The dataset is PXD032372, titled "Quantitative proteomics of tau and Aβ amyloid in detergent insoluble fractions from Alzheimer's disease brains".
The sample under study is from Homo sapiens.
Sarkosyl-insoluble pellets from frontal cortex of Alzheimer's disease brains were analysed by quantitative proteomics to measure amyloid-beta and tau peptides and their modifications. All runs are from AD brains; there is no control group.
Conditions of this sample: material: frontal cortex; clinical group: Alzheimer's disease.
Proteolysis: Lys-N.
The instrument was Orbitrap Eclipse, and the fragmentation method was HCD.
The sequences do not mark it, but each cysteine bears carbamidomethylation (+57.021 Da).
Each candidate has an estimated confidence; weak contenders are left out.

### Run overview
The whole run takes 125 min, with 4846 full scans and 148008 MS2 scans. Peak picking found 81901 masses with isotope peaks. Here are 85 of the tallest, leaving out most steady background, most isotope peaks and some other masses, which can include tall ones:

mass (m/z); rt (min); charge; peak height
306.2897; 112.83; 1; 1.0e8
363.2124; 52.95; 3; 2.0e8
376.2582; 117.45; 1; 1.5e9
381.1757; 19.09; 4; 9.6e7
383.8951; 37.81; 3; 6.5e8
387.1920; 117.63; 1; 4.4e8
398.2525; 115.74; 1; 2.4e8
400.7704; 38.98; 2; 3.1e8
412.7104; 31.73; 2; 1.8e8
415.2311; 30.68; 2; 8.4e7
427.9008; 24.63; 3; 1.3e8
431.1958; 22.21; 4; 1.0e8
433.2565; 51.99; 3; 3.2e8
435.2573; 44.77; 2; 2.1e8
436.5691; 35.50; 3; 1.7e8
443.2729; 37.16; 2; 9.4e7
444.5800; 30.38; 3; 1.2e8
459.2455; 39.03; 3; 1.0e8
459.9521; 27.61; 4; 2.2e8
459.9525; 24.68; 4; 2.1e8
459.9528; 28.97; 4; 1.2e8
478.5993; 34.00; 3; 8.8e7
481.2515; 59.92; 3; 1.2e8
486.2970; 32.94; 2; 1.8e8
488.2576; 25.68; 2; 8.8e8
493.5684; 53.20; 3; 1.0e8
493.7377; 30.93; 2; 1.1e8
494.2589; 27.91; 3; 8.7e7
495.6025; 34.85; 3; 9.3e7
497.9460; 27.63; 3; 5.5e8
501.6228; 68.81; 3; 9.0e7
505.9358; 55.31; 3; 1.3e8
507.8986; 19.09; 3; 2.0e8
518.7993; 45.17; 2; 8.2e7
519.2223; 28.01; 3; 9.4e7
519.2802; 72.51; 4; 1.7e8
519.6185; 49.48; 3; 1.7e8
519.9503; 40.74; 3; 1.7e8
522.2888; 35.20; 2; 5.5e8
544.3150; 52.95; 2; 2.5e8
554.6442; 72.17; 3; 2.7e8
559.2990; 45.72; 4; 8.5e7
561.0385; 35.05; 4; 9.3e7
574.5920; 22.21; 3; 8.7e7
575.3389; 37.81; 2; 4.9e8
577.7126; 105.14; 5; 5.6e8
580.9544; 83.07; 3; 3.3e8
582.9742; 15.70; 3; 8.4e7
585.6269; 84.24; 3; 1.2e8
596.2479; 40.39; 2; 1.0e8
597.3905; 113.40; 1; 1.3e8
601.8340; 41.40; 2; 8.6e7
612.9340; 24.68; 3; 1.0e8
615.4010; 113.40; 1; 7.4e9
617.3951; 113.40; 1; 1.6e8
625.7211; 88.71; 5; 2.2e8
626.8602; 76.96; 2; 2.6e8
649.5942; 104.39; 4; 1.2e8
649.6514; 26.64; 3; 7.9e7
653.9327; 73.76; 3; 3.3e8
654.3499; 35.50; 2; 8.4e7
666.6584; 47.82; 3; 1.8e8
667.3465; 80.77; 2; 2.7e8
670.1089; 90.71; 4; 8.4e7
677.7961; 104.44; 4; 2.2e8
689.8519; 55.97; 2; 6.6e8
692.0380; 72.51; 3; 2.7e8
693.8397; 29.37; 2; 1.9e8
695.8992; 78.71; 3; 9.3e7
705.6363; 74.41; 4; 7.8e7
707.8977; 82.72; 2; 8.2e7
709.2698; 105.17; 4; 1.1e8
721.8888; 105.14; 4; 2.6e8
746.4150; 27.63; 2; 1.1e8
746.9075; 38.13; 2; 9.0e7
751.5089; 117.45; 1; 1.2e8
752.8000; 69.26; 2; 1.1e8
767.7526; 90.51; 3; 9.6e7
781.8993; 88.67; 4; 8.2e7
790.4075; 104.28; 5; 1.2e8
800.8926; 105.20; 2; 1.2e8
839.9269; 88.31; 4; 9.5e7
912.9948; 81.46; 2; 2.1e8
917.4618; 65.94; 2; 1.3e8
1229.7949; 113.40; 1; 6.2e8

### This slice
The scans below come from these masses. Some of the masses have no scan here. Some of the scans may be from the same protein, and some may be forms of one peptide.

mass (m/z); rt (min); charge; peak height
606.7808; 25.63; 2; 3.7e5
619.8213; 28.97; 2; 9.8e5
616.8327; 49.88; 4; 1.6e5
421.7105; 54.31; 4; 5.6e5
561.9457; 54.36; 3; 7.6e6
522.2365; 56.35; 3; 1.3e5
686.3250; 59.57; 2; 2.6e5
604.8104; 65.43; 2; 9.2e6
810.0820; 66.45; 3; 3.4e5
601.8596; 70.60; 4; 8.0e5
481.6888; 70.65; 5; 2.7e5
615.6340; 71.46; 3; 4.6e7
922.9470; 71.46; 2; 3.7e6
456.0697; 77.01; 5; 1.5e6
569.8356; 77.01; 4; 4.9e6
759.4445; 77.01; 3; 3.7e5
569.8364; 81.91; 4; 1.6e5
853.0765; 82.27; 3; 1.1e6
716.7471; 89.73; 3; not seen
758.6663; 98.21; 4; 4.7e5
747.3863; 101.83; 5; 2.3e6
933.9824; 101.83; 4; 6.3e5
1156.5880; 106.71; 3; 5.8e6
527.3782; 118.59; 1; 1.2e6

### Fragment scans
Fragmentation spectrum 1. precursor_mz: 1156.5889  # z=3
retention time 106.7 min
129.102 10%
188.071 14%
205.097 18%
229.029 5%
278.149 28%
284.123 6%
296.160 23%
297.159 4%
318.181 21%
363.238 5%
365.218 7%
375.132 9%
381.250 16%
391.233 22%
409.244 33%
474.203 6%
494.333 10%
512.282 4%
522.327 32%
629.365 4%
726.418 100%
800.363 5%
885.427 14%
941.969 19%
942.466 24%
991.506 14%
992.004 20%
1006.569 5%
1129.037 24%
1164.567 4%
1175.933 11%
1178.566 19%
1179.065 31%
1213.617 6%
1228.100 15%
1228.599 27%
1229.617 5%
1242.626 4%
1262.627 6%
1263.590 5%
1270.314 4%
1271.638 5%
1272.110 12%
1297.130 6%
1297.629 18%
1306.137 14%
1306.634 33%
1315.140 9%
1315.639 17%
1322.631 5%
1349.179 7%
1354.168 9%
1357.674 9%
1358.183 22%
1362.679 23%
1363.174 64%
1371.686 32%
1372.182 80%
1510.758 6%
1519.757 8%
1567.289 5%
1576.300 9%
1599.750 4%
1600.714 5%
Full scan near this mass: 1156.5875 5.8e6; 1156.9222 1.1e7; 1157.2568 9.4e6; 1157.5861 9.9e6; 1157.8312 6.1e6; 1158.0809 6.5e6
What each peak is: 205.097 = y1 +W, 318.181 = y2 +I, 629.365 = y5 +PTI, 726.418 = y6 +P, 512.282 = b5, 1599.750 = b14, 800.363 = b14++, 885.427 = b16++ +AV, 941.969 = b17++ +I, 991.506 = b18++ +V, 1129.037 = b20++ +CD, 1178.566 = b21++ +V, 1228.100 = b22++ +V, 1315.140 = b24++ +SS, 1371.686 = b25++ +L, 1357.674 = y24-NH3++, 297.159 = b3-NH3, 1262.627 = b23-H2O++, 1306.137 = b24-H2O++, 1306.634 = b24-NH3++, 1362.679 = b25-H2O++, 1363.174 = b25-NH3++, 1567.289 = b29-NH3++, 278.149 = internal PTP-H2O, 296.160 = internal PTP, 375.132 = internal VCD, 409.244 = internal LPPT, 474.203 = internal VCDV, 522.327 = internal PPTII, 942.466 = b17++ isotope, 992.004 = b18++ isotope, 1179.065 = b21++ isotope, 1228.599 = b22++ isotope, 1315.639 = b24++ isotope, 1358.183 = y24-NH3++ isotope, 1372.182 = b25++ isotope
Peptide call: KNAPTPQEFREGEDAVIVCDVVSSLPPTIIW (confidence 0.90)

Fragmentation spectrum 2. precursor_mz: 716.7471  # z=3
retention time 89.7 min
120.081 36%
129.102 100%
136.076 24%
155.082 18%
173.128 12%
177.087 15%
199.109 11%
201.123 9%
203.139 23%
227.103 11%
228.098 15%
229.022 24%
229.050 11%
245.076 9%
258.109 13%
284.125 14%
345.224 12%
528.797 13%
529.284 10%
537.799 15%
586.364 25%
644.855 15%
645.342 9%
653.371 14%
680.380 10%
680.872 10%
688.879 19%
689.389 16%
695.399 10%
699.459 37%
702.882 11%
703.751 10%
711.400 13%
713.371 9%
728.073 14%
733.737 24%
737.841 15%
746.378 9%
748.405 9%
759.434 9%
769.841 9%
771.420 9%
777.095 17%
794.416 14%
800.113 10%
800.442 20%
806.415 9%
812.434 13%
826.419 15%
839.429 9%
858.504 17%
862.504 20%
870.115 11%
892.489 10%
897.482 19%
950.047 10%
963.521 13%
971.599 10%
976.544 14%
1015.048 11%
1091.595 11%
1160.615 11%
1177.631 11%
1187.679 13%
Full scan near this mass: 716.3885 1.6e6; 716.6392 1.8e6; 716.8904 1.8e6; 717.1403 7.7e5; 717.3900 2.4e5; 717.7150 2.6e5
What each peak is: 345.224 = y3 +RGI, 586.364 = y5 +QI, 699.459 = y6 +L, 862.504 = y7 +Y, 976.544 = y8 +N, 1177.631 = y10 +SN, 695.399 = y12++ +VL, 858.504 = b7, 971.599 = b8 +L, 1160.615 = y10-NH3, 227.103 = b2-NH3, 120.081 = imm(F), 136.076 = imm(Y)
Peptide call: KDVRFIVLSNNYLQIRGI (confidence 0.90)

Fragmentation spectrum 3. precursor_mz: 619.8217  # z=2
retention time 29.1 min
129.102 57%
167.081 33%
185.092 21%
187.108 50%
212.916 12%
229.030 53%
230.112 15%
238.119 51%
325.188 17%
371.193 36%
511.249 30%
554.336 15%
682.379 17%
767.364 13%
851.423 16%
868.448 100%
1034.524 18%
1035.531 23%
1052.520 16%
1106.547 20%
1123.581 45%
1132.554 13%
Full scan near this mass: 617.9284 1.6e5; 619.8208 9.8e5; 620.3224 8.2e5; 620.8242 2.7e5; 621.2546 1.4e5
What each peak is: 187.108 = y2 +AP, 371.193 = y4 +PS, 554.336 = b5, 682.379 = b6 +Q, 868.448 = b8 +GE, 1052.520 = b10 +PS, 1123.581 = b11 +A, 767.364 = y8-NH3, 851.423 = b8-NH3, 1034.524 = b10-H2O, 1035.531 = b10-NH3, 1106.547 = b11-NH3, 167.081 = internal PS-H2O, 185.092 = internal PS, 230.112 = internal TQ, 325.188 = internal QPV, 511.249 = internal PVQGE
Peptide call: KTQPVQGEPSAP (confidence 0.90)

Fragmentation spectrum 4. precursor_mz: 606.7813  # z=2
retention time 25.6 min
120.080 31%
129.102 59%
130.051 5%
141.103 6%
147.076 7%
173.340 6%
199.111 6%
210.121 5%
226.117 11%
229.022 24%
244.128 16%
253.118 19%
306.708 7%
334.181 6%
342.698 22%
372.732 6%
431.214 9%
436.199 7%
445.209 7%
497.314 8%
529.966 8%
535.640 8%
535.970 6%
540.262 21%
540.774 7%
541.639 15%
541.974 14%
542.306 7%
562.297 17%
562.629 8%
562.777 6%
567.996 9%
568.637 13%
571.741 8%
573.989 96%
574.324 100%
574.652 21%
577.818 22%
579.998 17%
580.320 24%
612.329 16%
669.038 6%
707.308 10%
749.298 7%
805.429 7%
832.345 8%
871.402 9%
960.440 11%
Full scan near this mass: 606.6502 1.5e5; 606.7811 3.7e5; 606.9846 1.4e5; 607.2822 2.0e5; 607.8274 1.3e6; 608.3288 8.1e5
What each peak is: 253.118 = y2 +FS, 580.320 = y6, 244.128 = b2 +KD, 445.209 = b8++, 960.440 = b9 +A, 562.297 = y6-H2O, 226.117 = b2-H2O, 871.402 = b8-H2O, 436.199 = b8-H2O++, 120.080 = imm(F)
Peptide call: KDMEEGKAAFS (confidence 0.90)

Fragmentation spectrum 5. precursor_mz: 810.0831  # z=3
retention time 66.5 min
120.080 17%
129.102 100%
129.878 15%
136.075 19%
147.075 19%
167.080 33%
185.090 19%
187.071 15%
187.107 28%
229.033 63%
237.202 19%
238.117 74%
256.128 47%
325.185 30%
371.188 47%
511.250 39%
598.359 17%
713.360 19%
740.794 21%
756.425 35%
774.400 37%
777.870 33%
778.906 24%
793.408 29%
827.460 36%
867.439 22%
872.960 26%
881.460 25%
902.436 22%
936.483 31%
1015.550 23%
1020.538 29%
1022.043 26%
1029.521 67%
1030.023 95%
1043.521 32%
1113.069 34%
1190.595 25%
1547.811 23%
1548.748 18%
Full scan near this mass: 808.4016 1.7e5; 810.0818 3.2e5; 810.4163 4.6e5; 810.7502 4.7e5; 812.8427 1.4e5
What each peak is: 187.107 = y2 +AP, 371.188 = y4 +PS, 598.359 = b6, 756.425 = b8 +SA, 827.460 = b9 +A, 1043.521 = b11 +SE, 1190.595 = b12 +F, 1547.811 = b15 +KTQ, 774.400 = b15++, 936.483 = b18++ +PVQ, 1029.521 = b20++ +GE, 256.128 = y3-H2O, 1020.538 = b20-H2O++, 1113.069 = b22-NH3++, 325.185 = internal QPV, 511.250 = internal PVQGE, 120.080 = imm(F), 1030.023 = b20++ isotope
Peptide call: KGLGEISAASEFKTQPVQGEPSAP (confidence 0.90)

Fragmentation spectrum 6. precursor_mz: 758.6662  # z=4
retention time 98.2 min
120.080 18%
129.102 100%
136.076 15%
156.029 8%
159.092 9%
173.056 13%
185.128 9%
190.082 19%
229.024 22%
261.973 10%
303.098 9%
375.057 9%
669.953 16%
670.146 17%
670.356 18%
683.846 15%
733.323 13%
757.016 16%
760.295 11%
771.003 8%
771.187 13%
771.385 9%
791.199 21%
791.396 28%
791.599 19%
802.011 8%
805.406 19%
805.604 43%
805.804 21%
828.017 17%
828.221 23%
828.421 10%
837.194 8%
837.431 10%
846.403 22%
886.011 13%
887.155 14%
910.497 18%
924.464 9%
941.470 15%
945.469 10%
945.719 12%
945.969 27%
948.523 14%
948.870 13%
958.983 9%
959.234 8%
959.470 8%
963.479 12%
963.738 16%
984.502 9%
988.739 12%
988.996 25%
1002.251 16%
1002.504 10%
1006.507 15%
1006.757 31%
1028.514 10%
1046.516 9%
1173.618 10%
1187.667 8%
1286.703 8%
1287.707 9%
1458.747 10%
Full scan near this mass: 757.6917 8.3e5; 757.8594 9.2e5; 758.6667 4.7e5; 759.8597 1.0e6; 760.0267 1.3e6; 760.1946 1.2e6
What each peak is: 190.082 = y2 +NG, 733.323 = b7, 846.403 = b8 +I, 945.469 = b9 +V, 1046.516 = b10 +T, 910.497 = b26+++, 173.056 = y2-NH3, 1458.747 = y14-NH3, 1028.514 = b10-H2O, 136.076 = imm(Y)
Peptide call: KEASMEGIVTIVGLKPETTYAVRLAALNG (confidence 0.60)

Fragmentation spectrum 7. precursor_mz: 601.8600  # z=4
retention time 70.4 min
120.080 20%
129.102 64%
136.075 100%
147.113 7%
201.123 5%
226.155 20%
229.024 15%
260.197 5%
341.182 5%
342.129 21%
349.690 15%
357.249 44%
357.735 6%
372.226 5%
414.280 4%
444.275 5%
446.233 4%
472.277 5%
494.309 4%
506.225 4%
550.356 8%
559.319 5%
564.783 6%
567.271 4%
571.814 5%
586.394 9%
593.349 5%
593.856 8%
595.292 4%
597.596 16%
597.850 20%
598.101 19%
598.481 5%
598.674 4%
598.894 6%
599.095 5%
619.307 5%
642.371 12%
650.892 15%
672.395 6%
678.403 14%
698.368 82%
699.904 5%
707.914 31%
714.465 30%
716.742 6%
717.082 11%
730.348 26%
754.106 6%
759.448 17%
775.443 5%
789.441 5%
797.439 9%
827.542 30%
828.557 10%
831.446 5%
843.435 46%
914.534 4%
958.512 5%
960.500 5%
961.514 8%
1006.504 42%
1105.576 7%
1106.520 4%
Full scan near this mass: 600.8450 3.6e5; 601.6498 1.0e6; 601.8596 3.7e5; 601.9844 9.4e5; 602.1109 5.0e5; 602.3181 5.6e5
What each peak is: 147.113 = y1 +K, 260.197 = y2 +I, 586.394 = y5 +IRG, 714.465 = y6 +Q, 357.735 = y6++, 827.542 = y7 +L, 414.280 = y7++, 759.448 = y13++, 593.349 = y15+++ +FI, 678.403 = y17+++ +VR, 716.742 = y18+++ +D, 129.102 = b2++ +KK, 372.226 = b3 +D, 444.275 = b7++, 550.356 = b9++ +VL, 650.892 = b11++ +SN, 707.914 = b12++ +N, 472.277 = b12+++, 789.441 = b13++ +Y, 642.371 = b11-NH3++, 597.596 = precursor-NH3++++, 201.123 = internal LS, 120.080 = imm(F), 136.075 = imm(Y), 597.850 = precursor-NH3++++ isotope, 598.101 = precursor-NH3++++ 2nd isotope, 717.082 = y18+++ isotope
Peptide call: KKDVRFIVLSNNYLQIRGIK (confidence 0.99)
Probably co-isolated: KVLCGGDIYVPEDPKL, 3+, precursor 601.65. Ions: 357.249 = y3, 698.368 = y6, 797.439 = y7, 843.435 = b8, 960.500 = y8, 1006.504 = b9, 1105.576 = b10

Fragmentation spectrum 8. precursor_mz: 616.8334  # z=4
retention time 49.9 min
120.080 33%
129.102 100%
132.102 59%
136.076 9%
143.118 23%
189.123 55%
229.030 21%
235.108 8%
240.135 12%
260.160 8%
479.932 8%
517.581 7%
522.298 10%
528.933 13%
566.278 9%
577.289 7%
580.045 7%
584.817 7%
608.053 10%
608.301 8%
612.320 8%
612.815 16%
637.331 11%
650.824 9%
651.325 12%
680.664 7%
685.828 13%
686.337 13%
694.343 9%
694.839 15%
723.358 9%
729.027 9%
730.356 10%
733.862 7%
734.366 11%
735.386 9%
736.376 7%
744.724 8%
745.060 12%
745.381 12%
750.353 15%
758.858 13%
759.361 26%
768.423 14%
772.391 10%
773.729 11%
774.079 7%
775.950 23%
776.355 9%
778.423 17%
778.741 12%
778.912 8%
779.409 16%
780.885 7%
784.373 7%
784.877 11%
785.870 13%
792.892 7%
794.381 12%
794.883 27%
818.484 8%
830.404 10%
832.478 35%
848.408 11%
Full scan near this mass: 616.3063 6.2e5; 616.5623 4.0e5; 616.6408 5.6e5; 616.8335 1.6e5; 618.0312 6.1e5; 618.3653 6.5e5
What each peak is: 132.102 = y1 +L, 779.409 = y21+++, 772.391 = b7, 744.724 = b20+++, 778.423 = b21+++ +T, 240.135 = b2-NH3, 120.080 = b2-H2O++, 612.320 = precursor-H2O++++, 745.060 = b20+++ isotope
Peptide call: KQETLDGHMVVRSHARVSSLTL (confidence 0.60)

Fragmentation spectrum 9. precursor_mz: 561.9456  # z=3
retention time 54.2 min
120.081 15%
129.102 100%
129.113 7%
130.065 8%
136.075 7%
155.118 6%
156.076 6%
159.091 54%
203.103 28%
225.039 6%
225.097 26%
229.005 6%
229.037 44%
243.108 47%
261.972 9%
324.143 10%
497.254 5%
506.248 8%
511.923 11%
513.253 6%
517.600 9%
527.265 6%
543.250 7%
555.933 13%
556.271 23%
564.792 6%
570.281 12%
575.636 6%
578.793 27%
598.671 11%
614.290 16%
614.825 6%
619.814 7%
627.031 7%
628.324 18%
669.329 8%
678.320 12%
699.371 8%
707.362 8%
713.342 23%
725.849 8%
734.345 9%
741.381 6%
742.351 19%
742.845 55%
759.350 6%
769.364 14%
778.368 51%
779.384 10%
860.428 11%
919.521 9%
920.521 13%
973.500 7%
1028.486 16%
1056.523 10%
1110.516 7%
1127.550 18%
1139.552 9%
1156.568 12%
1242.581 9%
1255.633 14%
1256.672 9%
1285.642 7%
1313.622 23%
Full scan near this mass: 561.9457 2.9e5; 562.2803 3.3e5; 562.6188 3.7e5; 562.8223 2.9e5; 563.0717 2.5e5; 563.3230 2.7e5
What each peak is: 243.108 = y2 +HS, 678.320 = y11++, 742.845 = y12++ +E, 778.368 = y13++ +A, 1156.568 = b10, 578.793 = b10++, 1255.633 = b11 +V, 628.324 = b11++, 225.097 = y2-H2O, 669.329 = y11-H2O++, 734.345 = y12-NH3++, 769.364 = y13-H2O++, 497.254 = b4-H2O, 1139.552 = b10-NH3, 570.281 = b10-NH3++, 619.814 = b11-NH3++, 555.933 = precursor-H2O+++, 556.271 = precursor-NH3+++, 324.143 = internal WH, 129.113 = imm(R), 159.091 = imm(W)
Peptide call: KAEWRAVGEEVWHS (confidence 0.90)

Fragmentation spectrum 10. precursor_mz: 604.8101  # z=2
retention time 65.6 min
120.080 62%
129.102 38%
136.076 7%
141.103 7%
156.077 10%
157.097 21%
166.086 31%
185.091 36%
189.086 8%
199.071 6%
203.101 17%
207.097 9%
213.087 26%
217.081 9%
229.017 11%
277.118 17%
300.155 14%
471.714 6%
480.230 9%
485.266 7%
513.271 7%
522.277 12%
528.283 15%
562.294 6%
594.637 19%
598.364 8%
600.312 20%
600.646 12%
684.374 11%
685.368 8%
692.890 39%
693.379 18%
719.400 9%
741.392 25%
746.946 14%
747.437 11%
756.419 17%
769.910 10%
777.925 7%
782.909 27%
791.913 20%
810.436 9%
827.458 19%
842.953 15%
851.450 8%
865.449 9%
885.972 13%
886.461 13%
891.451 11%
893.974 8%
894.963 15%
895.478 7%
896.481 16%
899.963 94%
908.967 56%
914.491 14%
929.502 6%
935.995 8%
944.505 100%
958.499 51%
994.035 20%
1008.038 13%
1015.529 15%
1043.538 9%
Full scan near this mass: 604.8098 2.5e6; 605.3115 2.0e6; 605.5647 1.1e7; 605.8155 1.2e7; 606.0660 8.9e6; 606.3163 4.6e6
Against scan 5, this peptide measures about 1219.62 Da lighter. Shared peaks include that scan's b6, b8, b9 and b11.
What each peak is: 166.086 = y1 +F, 485.266 = b5, 598.364 = b6 +I, 756.419 = b8 +SA, 827.458 = b9 +A, 914.491 = b10 +S, 1043.538 = b11 +E, 522.277 = b11++, 277.118 = y2-H2O, 810.436 = b9-NH3, 896.481 = b10-H2O, 513.271 = b11-H2O++, 120.080 = imm(F)
Peptide call: KGLGEISAASEF (confidence 0.99)

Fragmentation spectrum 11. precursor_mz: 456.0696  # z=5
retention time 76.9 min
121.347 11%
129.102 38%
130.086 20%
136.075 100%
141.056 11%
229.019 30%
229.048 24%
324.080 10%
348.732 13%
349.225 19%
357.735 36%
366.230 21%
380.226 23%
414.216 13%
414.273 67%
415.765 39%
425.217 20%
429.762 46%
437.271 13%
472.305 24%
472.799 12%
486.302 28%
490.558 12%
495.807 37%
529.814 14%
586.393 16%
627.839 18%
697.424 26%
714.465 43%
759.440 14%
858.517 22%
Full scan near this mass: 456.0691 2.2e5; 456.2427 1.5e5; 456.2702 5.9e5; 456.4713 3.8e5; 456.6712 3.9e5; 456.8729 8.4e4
Relative to scan 7, the neutral mass is about 128.10 Da lighter. Recurring here: that scan's y5, y6, y6++ and y7++. Moved by the same mass, divided by the ion's charge: scan 7's b7++ to 380.226 (b6++ here), b9++ to 486.302 (b8++ here).
What each peak is: 586.393 = y5, 714.465 = y6 +Q, 357.735 = y6++, 414.273 = y7++ +L, 495.807 = y8++ +Y, 759.440 = b6, 380.226 = b6++, 858.517 = b7 +V, 429.762 = b7++, 486.302 = b8++ +L, 529.814 = b9++ +S, 129.102 = y1-H2O, 130.086 = y1-NH3, 697.424 = y6-NH3, 349.225 = y6-NH3++, 136.075 = imm(Y)
Peptide call: KDVRFIVLSNNYLQIRGIK (confidence 0.90)

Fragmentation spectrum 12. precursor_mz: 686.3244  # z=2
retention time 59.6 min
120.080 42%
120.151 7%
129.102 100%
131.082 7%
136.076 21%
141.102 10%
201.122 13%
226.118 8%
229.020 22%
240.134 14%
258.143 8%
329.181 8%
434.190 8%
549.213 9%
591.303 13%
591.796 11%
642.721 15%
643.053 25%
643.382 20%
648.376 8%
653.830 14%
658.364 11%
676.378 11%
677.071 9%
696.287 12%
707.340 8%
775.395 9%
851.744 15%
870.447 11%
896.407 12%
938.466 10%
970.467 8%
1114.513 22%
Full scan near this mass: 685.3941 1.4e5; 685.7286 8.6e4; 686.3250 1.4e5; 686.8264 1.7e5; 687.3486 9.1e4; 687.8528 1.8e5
What each peak is: 434.190 = y4, 549.213 = y5 +D, 696.287 = y6 +F, 896.407 = y8 +SL, 1114.513 = y10 +AF, 258.143 = b2 +KE, 329.181 = b3 +A, 676.378 = b6 +FSL, 938.466 = b8 +FD, 591.303 = b10++ +KD, 240.134 = b2-H2O, 658.364 = b6-H2O, 648.376 = a6, 120.080 = imm(F)
Peptide call: KEAFSLFDKDGD (confidence 0.99)

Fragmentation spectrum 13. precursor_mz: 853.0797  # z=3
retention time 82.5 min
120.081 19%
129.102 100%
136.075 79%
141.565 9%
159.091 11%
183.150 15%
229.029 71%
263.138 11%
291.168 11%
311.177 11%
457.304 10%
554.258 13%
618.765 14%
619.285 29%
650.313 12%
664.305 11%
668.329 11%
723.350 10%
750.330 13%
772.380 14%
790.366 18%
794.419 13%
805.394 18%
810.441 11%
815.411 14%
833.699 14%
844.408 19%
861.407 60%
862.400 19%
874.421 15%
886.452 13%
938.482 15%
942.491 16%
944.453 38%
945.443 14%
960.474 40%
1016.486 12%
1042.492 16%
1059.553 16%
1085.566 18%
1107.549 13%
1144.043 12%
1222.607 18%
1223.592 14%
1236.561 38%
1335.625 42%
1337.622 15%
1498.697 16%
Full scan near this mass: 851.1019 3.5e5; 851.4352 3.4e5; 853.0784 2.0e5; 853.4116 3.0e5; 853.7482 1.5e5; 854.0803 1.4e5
What each peak is: 291.168 = y3 +GKS, 790.366 = y7, 861.407 = y8 +A, 960.474 = y9 +V, 1059.553 = y10 +V, 1222.607 = y11 +Y, 815.411 = b7, 944.453 = b8 +E, 554.258 = b9++ +Y, 1236.561 = b10 +E, 1335.625 = b11 +V, 1498.697 = b12 +Y, 136.075 = imm(Y), 159.091 = imm(W)
Peptide call: KSLDWNAEYEVYVVAENQQGKS (confidence 0.90)

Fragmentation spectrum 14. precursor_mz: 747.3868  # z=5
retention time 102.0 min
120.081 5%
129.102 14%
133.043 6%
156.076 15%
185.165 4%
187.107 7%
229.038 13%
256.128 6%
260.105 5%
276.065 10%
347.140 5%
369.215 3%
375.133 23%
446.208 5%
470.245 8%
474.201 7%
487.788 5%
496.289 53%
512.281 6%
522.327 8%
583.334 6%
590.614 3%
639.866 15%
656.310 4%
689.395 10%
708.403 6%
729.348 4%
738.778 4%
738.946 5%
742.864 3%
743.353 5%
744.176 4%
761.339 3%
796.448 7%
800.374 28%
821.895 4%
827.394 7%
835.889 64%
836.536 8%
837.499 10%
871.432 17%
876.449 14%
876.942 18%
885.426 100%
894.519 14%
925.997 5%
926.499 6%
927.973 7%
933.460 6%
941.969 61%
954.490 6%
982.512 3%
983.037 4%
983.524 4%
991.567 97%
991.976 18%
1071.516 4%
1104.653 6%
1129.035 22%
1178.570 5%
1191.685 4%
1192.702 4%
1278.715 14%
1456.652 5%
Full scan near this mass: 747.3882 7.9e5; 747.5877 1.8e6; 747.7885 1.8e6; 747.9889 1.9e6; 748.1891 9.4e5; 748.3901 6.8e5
Relative to scan 1, the neutral mass is about 265.15 Da heavier. Shared peaks include scan 1's b5, b14++, b16++, b17++, b20++ and b21++. Shifted by that mass: scan 1's y1 to 470.245 (y3 here), y2 to 583.334 (y4 here), y5 to 894.519 (y7 here), y6 to 991.567 (y8 here).
What each peak is: 156.076 = y1 +H, 470.245 = y3 +WK, 583.334 = y4 +I, 894.519 = y7 +PTI, 991.567 = y8 +P, 496.289 = y8++, 1104.653 = y9 +L, 1191.685 = y10 +S, 1278.715 = y11 +S, 639.866 = y11++, 689.395 = y12++ +V, 796.448 = y14++ +DV, 876.449 = y15++ +C, 925.997 = y16++ +V, 512.281 = b5, 742.864 = b13++, 800.374 = b14++ +D, 835.889 = b15++ +A, 885.426 = b16++ +V, 590.614 = b16+++, 941.969 = b17++ +I, 1071.516 = b19++ +VC, 1129.035 = b20++ +D, 1178.570 = b21++ +V, 933.460 = b17-NH3++, 982.512 = b18-H2O++, 187.107 = internal VS, 260.105 = internal VC, 276.065 = internal CD, 375.133 = internal VCD, 474.201 = internal VCDV, 522.327 = internal PPTII, 708.403 = internal PPTIIW, 120.081 = imm(F), 133.043 = imm(C(cam)), 926.499 = y16++ isotope
Peptide call: KNAPTPQEFREGEDAVIVCDVVSSLPPTIIWKH (confidence 0.99)

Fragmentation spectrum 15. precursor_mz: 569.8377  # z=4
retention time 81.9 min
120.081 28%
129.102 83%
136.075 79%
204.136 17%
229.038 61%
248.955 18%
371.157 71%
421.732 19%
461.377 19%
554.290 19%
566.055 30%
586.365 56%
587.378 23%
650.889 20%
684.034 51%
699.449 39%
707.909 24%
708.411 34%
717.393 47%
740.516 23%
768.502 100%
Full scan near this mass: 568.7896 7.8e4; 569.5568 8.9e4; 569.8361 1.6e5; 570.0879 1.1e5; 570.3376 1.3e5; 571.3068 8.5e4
Compared with scan 7, the neutral mass is about 128.09 Da lighter. Shared peaks include scan 7's b2++, b11++ and b12++. Shifted by that mass: that scan's y6 to 586.365 (y5 here), y7 to 699.449 (y6 here).
What each peak is: 586.365 = y5, 699.449 = y6 +L, 129.102 = b2++ +KK, 650.889 = b11++, 707.909 = b12++ +N, 120.081 = imm(F), 136.075 = imm(Y), 708.411 = b12++ isotope
Peptide call: KKDVRFIVLSNNYLQIRGI (confidence 0.90)

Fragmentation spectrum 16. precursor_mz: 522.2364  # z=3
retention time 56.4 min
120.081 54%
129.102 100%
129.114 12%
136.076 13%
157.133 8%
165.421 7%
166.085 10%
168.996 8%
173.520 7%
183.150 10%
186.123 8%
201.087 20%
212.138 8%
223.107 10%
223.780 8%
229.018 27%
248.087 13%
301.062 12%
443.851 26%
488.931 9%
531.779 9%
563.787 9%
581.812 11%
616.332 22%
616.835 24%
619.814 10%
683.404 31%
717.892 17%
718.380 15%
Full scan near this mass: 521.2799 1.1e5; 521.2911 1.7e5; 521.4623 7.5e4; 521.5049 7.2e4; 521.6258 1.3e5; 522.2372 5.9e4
What each peak is: nothing assigned
Peptide call: unidentified

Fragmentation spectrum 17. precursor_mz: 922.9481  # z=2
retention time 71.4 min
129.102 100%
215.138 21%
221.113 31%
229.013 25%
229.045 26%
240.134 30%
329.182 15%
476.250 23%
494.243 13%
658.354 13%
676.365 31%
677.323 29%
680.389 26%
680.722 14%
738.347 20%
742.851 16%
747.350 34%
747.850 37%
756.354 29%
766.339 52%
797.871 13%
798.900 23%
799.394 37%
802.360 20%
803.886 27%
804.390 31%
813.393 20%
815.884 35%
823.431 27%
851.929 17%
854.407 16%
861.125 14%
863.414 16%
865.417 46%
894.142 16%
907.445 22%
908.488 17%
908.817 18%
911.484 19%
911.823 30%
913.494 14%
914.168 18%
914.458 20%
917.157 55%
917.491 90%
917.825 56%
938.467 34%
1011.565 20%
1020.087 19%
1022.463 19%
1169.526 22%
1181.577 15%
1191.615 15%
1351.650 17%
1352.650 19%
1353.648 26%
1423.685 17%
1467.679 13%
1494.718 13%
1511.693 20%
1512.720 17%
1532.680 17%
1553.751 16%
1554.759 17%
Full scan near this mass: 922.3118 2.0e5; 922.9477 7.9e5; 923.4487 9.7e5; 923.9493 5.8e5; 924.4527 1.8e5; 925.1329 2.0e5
Against scan 12, the neutral mass is about 473.25 Da heavier. The peaks in common include scan 12's b3, b6 and b8. Shifted by that mass: that scan's y4 to 907.445 (y9 here), y5 to 1022.463 (y10 here), y6 to 1169.526 (y11 here).
What each peak is: 221.113 = y2 +TT, 907.445 = y9, 1022.463 = y10 +D, 1169.526 = y11 +F, 329.182 = b3 +KEA, 476.250 = b4 +F, 676.365 = b6 +SL, 823.431 = b7 +F, 938.467 = b8 +D, 1181.577 = b10 +KD, 1353.648 = b12 +GD, 677.323 = b12++, 1511.693 = b14 +GT, 756.354 = b14++, 863.414 = b16++ +IT, 1351.650 = y13-H2O, 240.134 = b2-H2O, 658.354 = b6-H2O, 747.350 = b14-H2O++, 747.850 = b14-NH3++, 803.886 = b15-H2O++, 804.390 = b15-NH3++, 854.407 = b16-H2O++, 1352.650 = y13-H2O isotope
Peptide call: KEAFSLFDKDGDGTITT (confidence 0.99)

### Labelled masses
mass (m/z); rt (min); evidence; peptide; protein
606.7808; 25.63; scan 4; KDMEEGKAAFS; NCAM1
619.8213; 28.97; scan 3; KTQPVQGEPSAP; NCAM1
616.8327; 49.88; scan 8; KQETLDGHMVVRSHARVSSLTL (uncertain); NCAM1, if the peptide is right
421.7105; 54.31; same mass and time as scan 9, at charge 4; KAEWRAVGEEVWHS; NCAM1
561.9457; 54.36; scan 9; KAEWRAVGEEVWHS; NCAM1
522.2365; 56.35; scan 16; unknown; -
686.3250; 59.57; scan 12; KEAFSLFDKDGD; CALM1 (or a close relative)
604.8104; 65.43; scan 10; KGLGEISAASEF; NCAM1
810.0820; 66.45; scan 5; KGLGEISAASEFKTQPVQGEPSAP; NCAM1
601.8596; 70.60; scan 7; KKDVRFIVLSNNYLQIRGIK; NCAM1
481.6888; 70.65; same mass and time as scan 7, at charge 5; KKDVRFIVLSNNYLQIRGIK; NCAM1
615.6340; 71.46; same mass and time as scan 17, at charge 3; KEAFSLFDKDGDGTITT; CALM1
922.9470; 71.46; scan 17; KEAFSLFDKDGDGTITT; CALM1
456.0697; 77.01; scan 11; KDVRFIVLSNNYLQIRGIK; NCAM1
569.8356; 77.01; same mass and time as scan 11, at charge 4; KDVRFIVLSNNYLQIRGIK; NCAM1
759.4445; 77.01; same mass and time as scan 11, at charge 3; KDVRFIVLSNNYLQIRGIK; NCAM1
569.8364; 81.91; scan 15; KKDVRFIVLSNNYLQIRGI; NCAM1
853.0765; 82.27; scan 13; KSLDWNAEYEVYVVAENQQGKS; NCAM1
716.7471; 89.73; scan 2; KDVRFIVLSNNYLQIRGI; NCAM1
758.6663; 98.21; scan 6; KEASMEGIVTIVGLKPETTYAVRLAALNG (uncertain); NCAM1, if the peptide is right
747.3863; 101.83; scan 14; KNAPTPQEFREGEDAVIVCDVVSSLPPTIIWKH; NCAM1
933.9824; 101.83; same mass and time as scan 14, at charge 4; KNAPTPQEFREGEDAVIVCDVVSSLPPTIIWKH; NCAM1
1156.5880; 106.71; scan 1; KNAPTPQEFREGEDAVIVCDVVSSLPPTIIW; NCAM1
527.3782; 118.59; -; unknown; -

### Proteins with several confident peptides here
- Scans 1, 2, 3, 4, 5, 7, 9, 10, 11, 13, 14 and 15: 12 peptides of Neural cell adhesion molecule 1 (NCAM1, P13591). These scans cover residues 121-153, 161-180, 544-557, 592-615, 672-693 and 770-780 of its 858 residues. Scans 6 and 8 may belong here too.
- Scans 12 and 17: 2 peptides of Calmodulin-1 (CALM1, P0DP23). These scans cover residues 14-30 of its 149 residues. 1 of the peptides could also come from a close relative.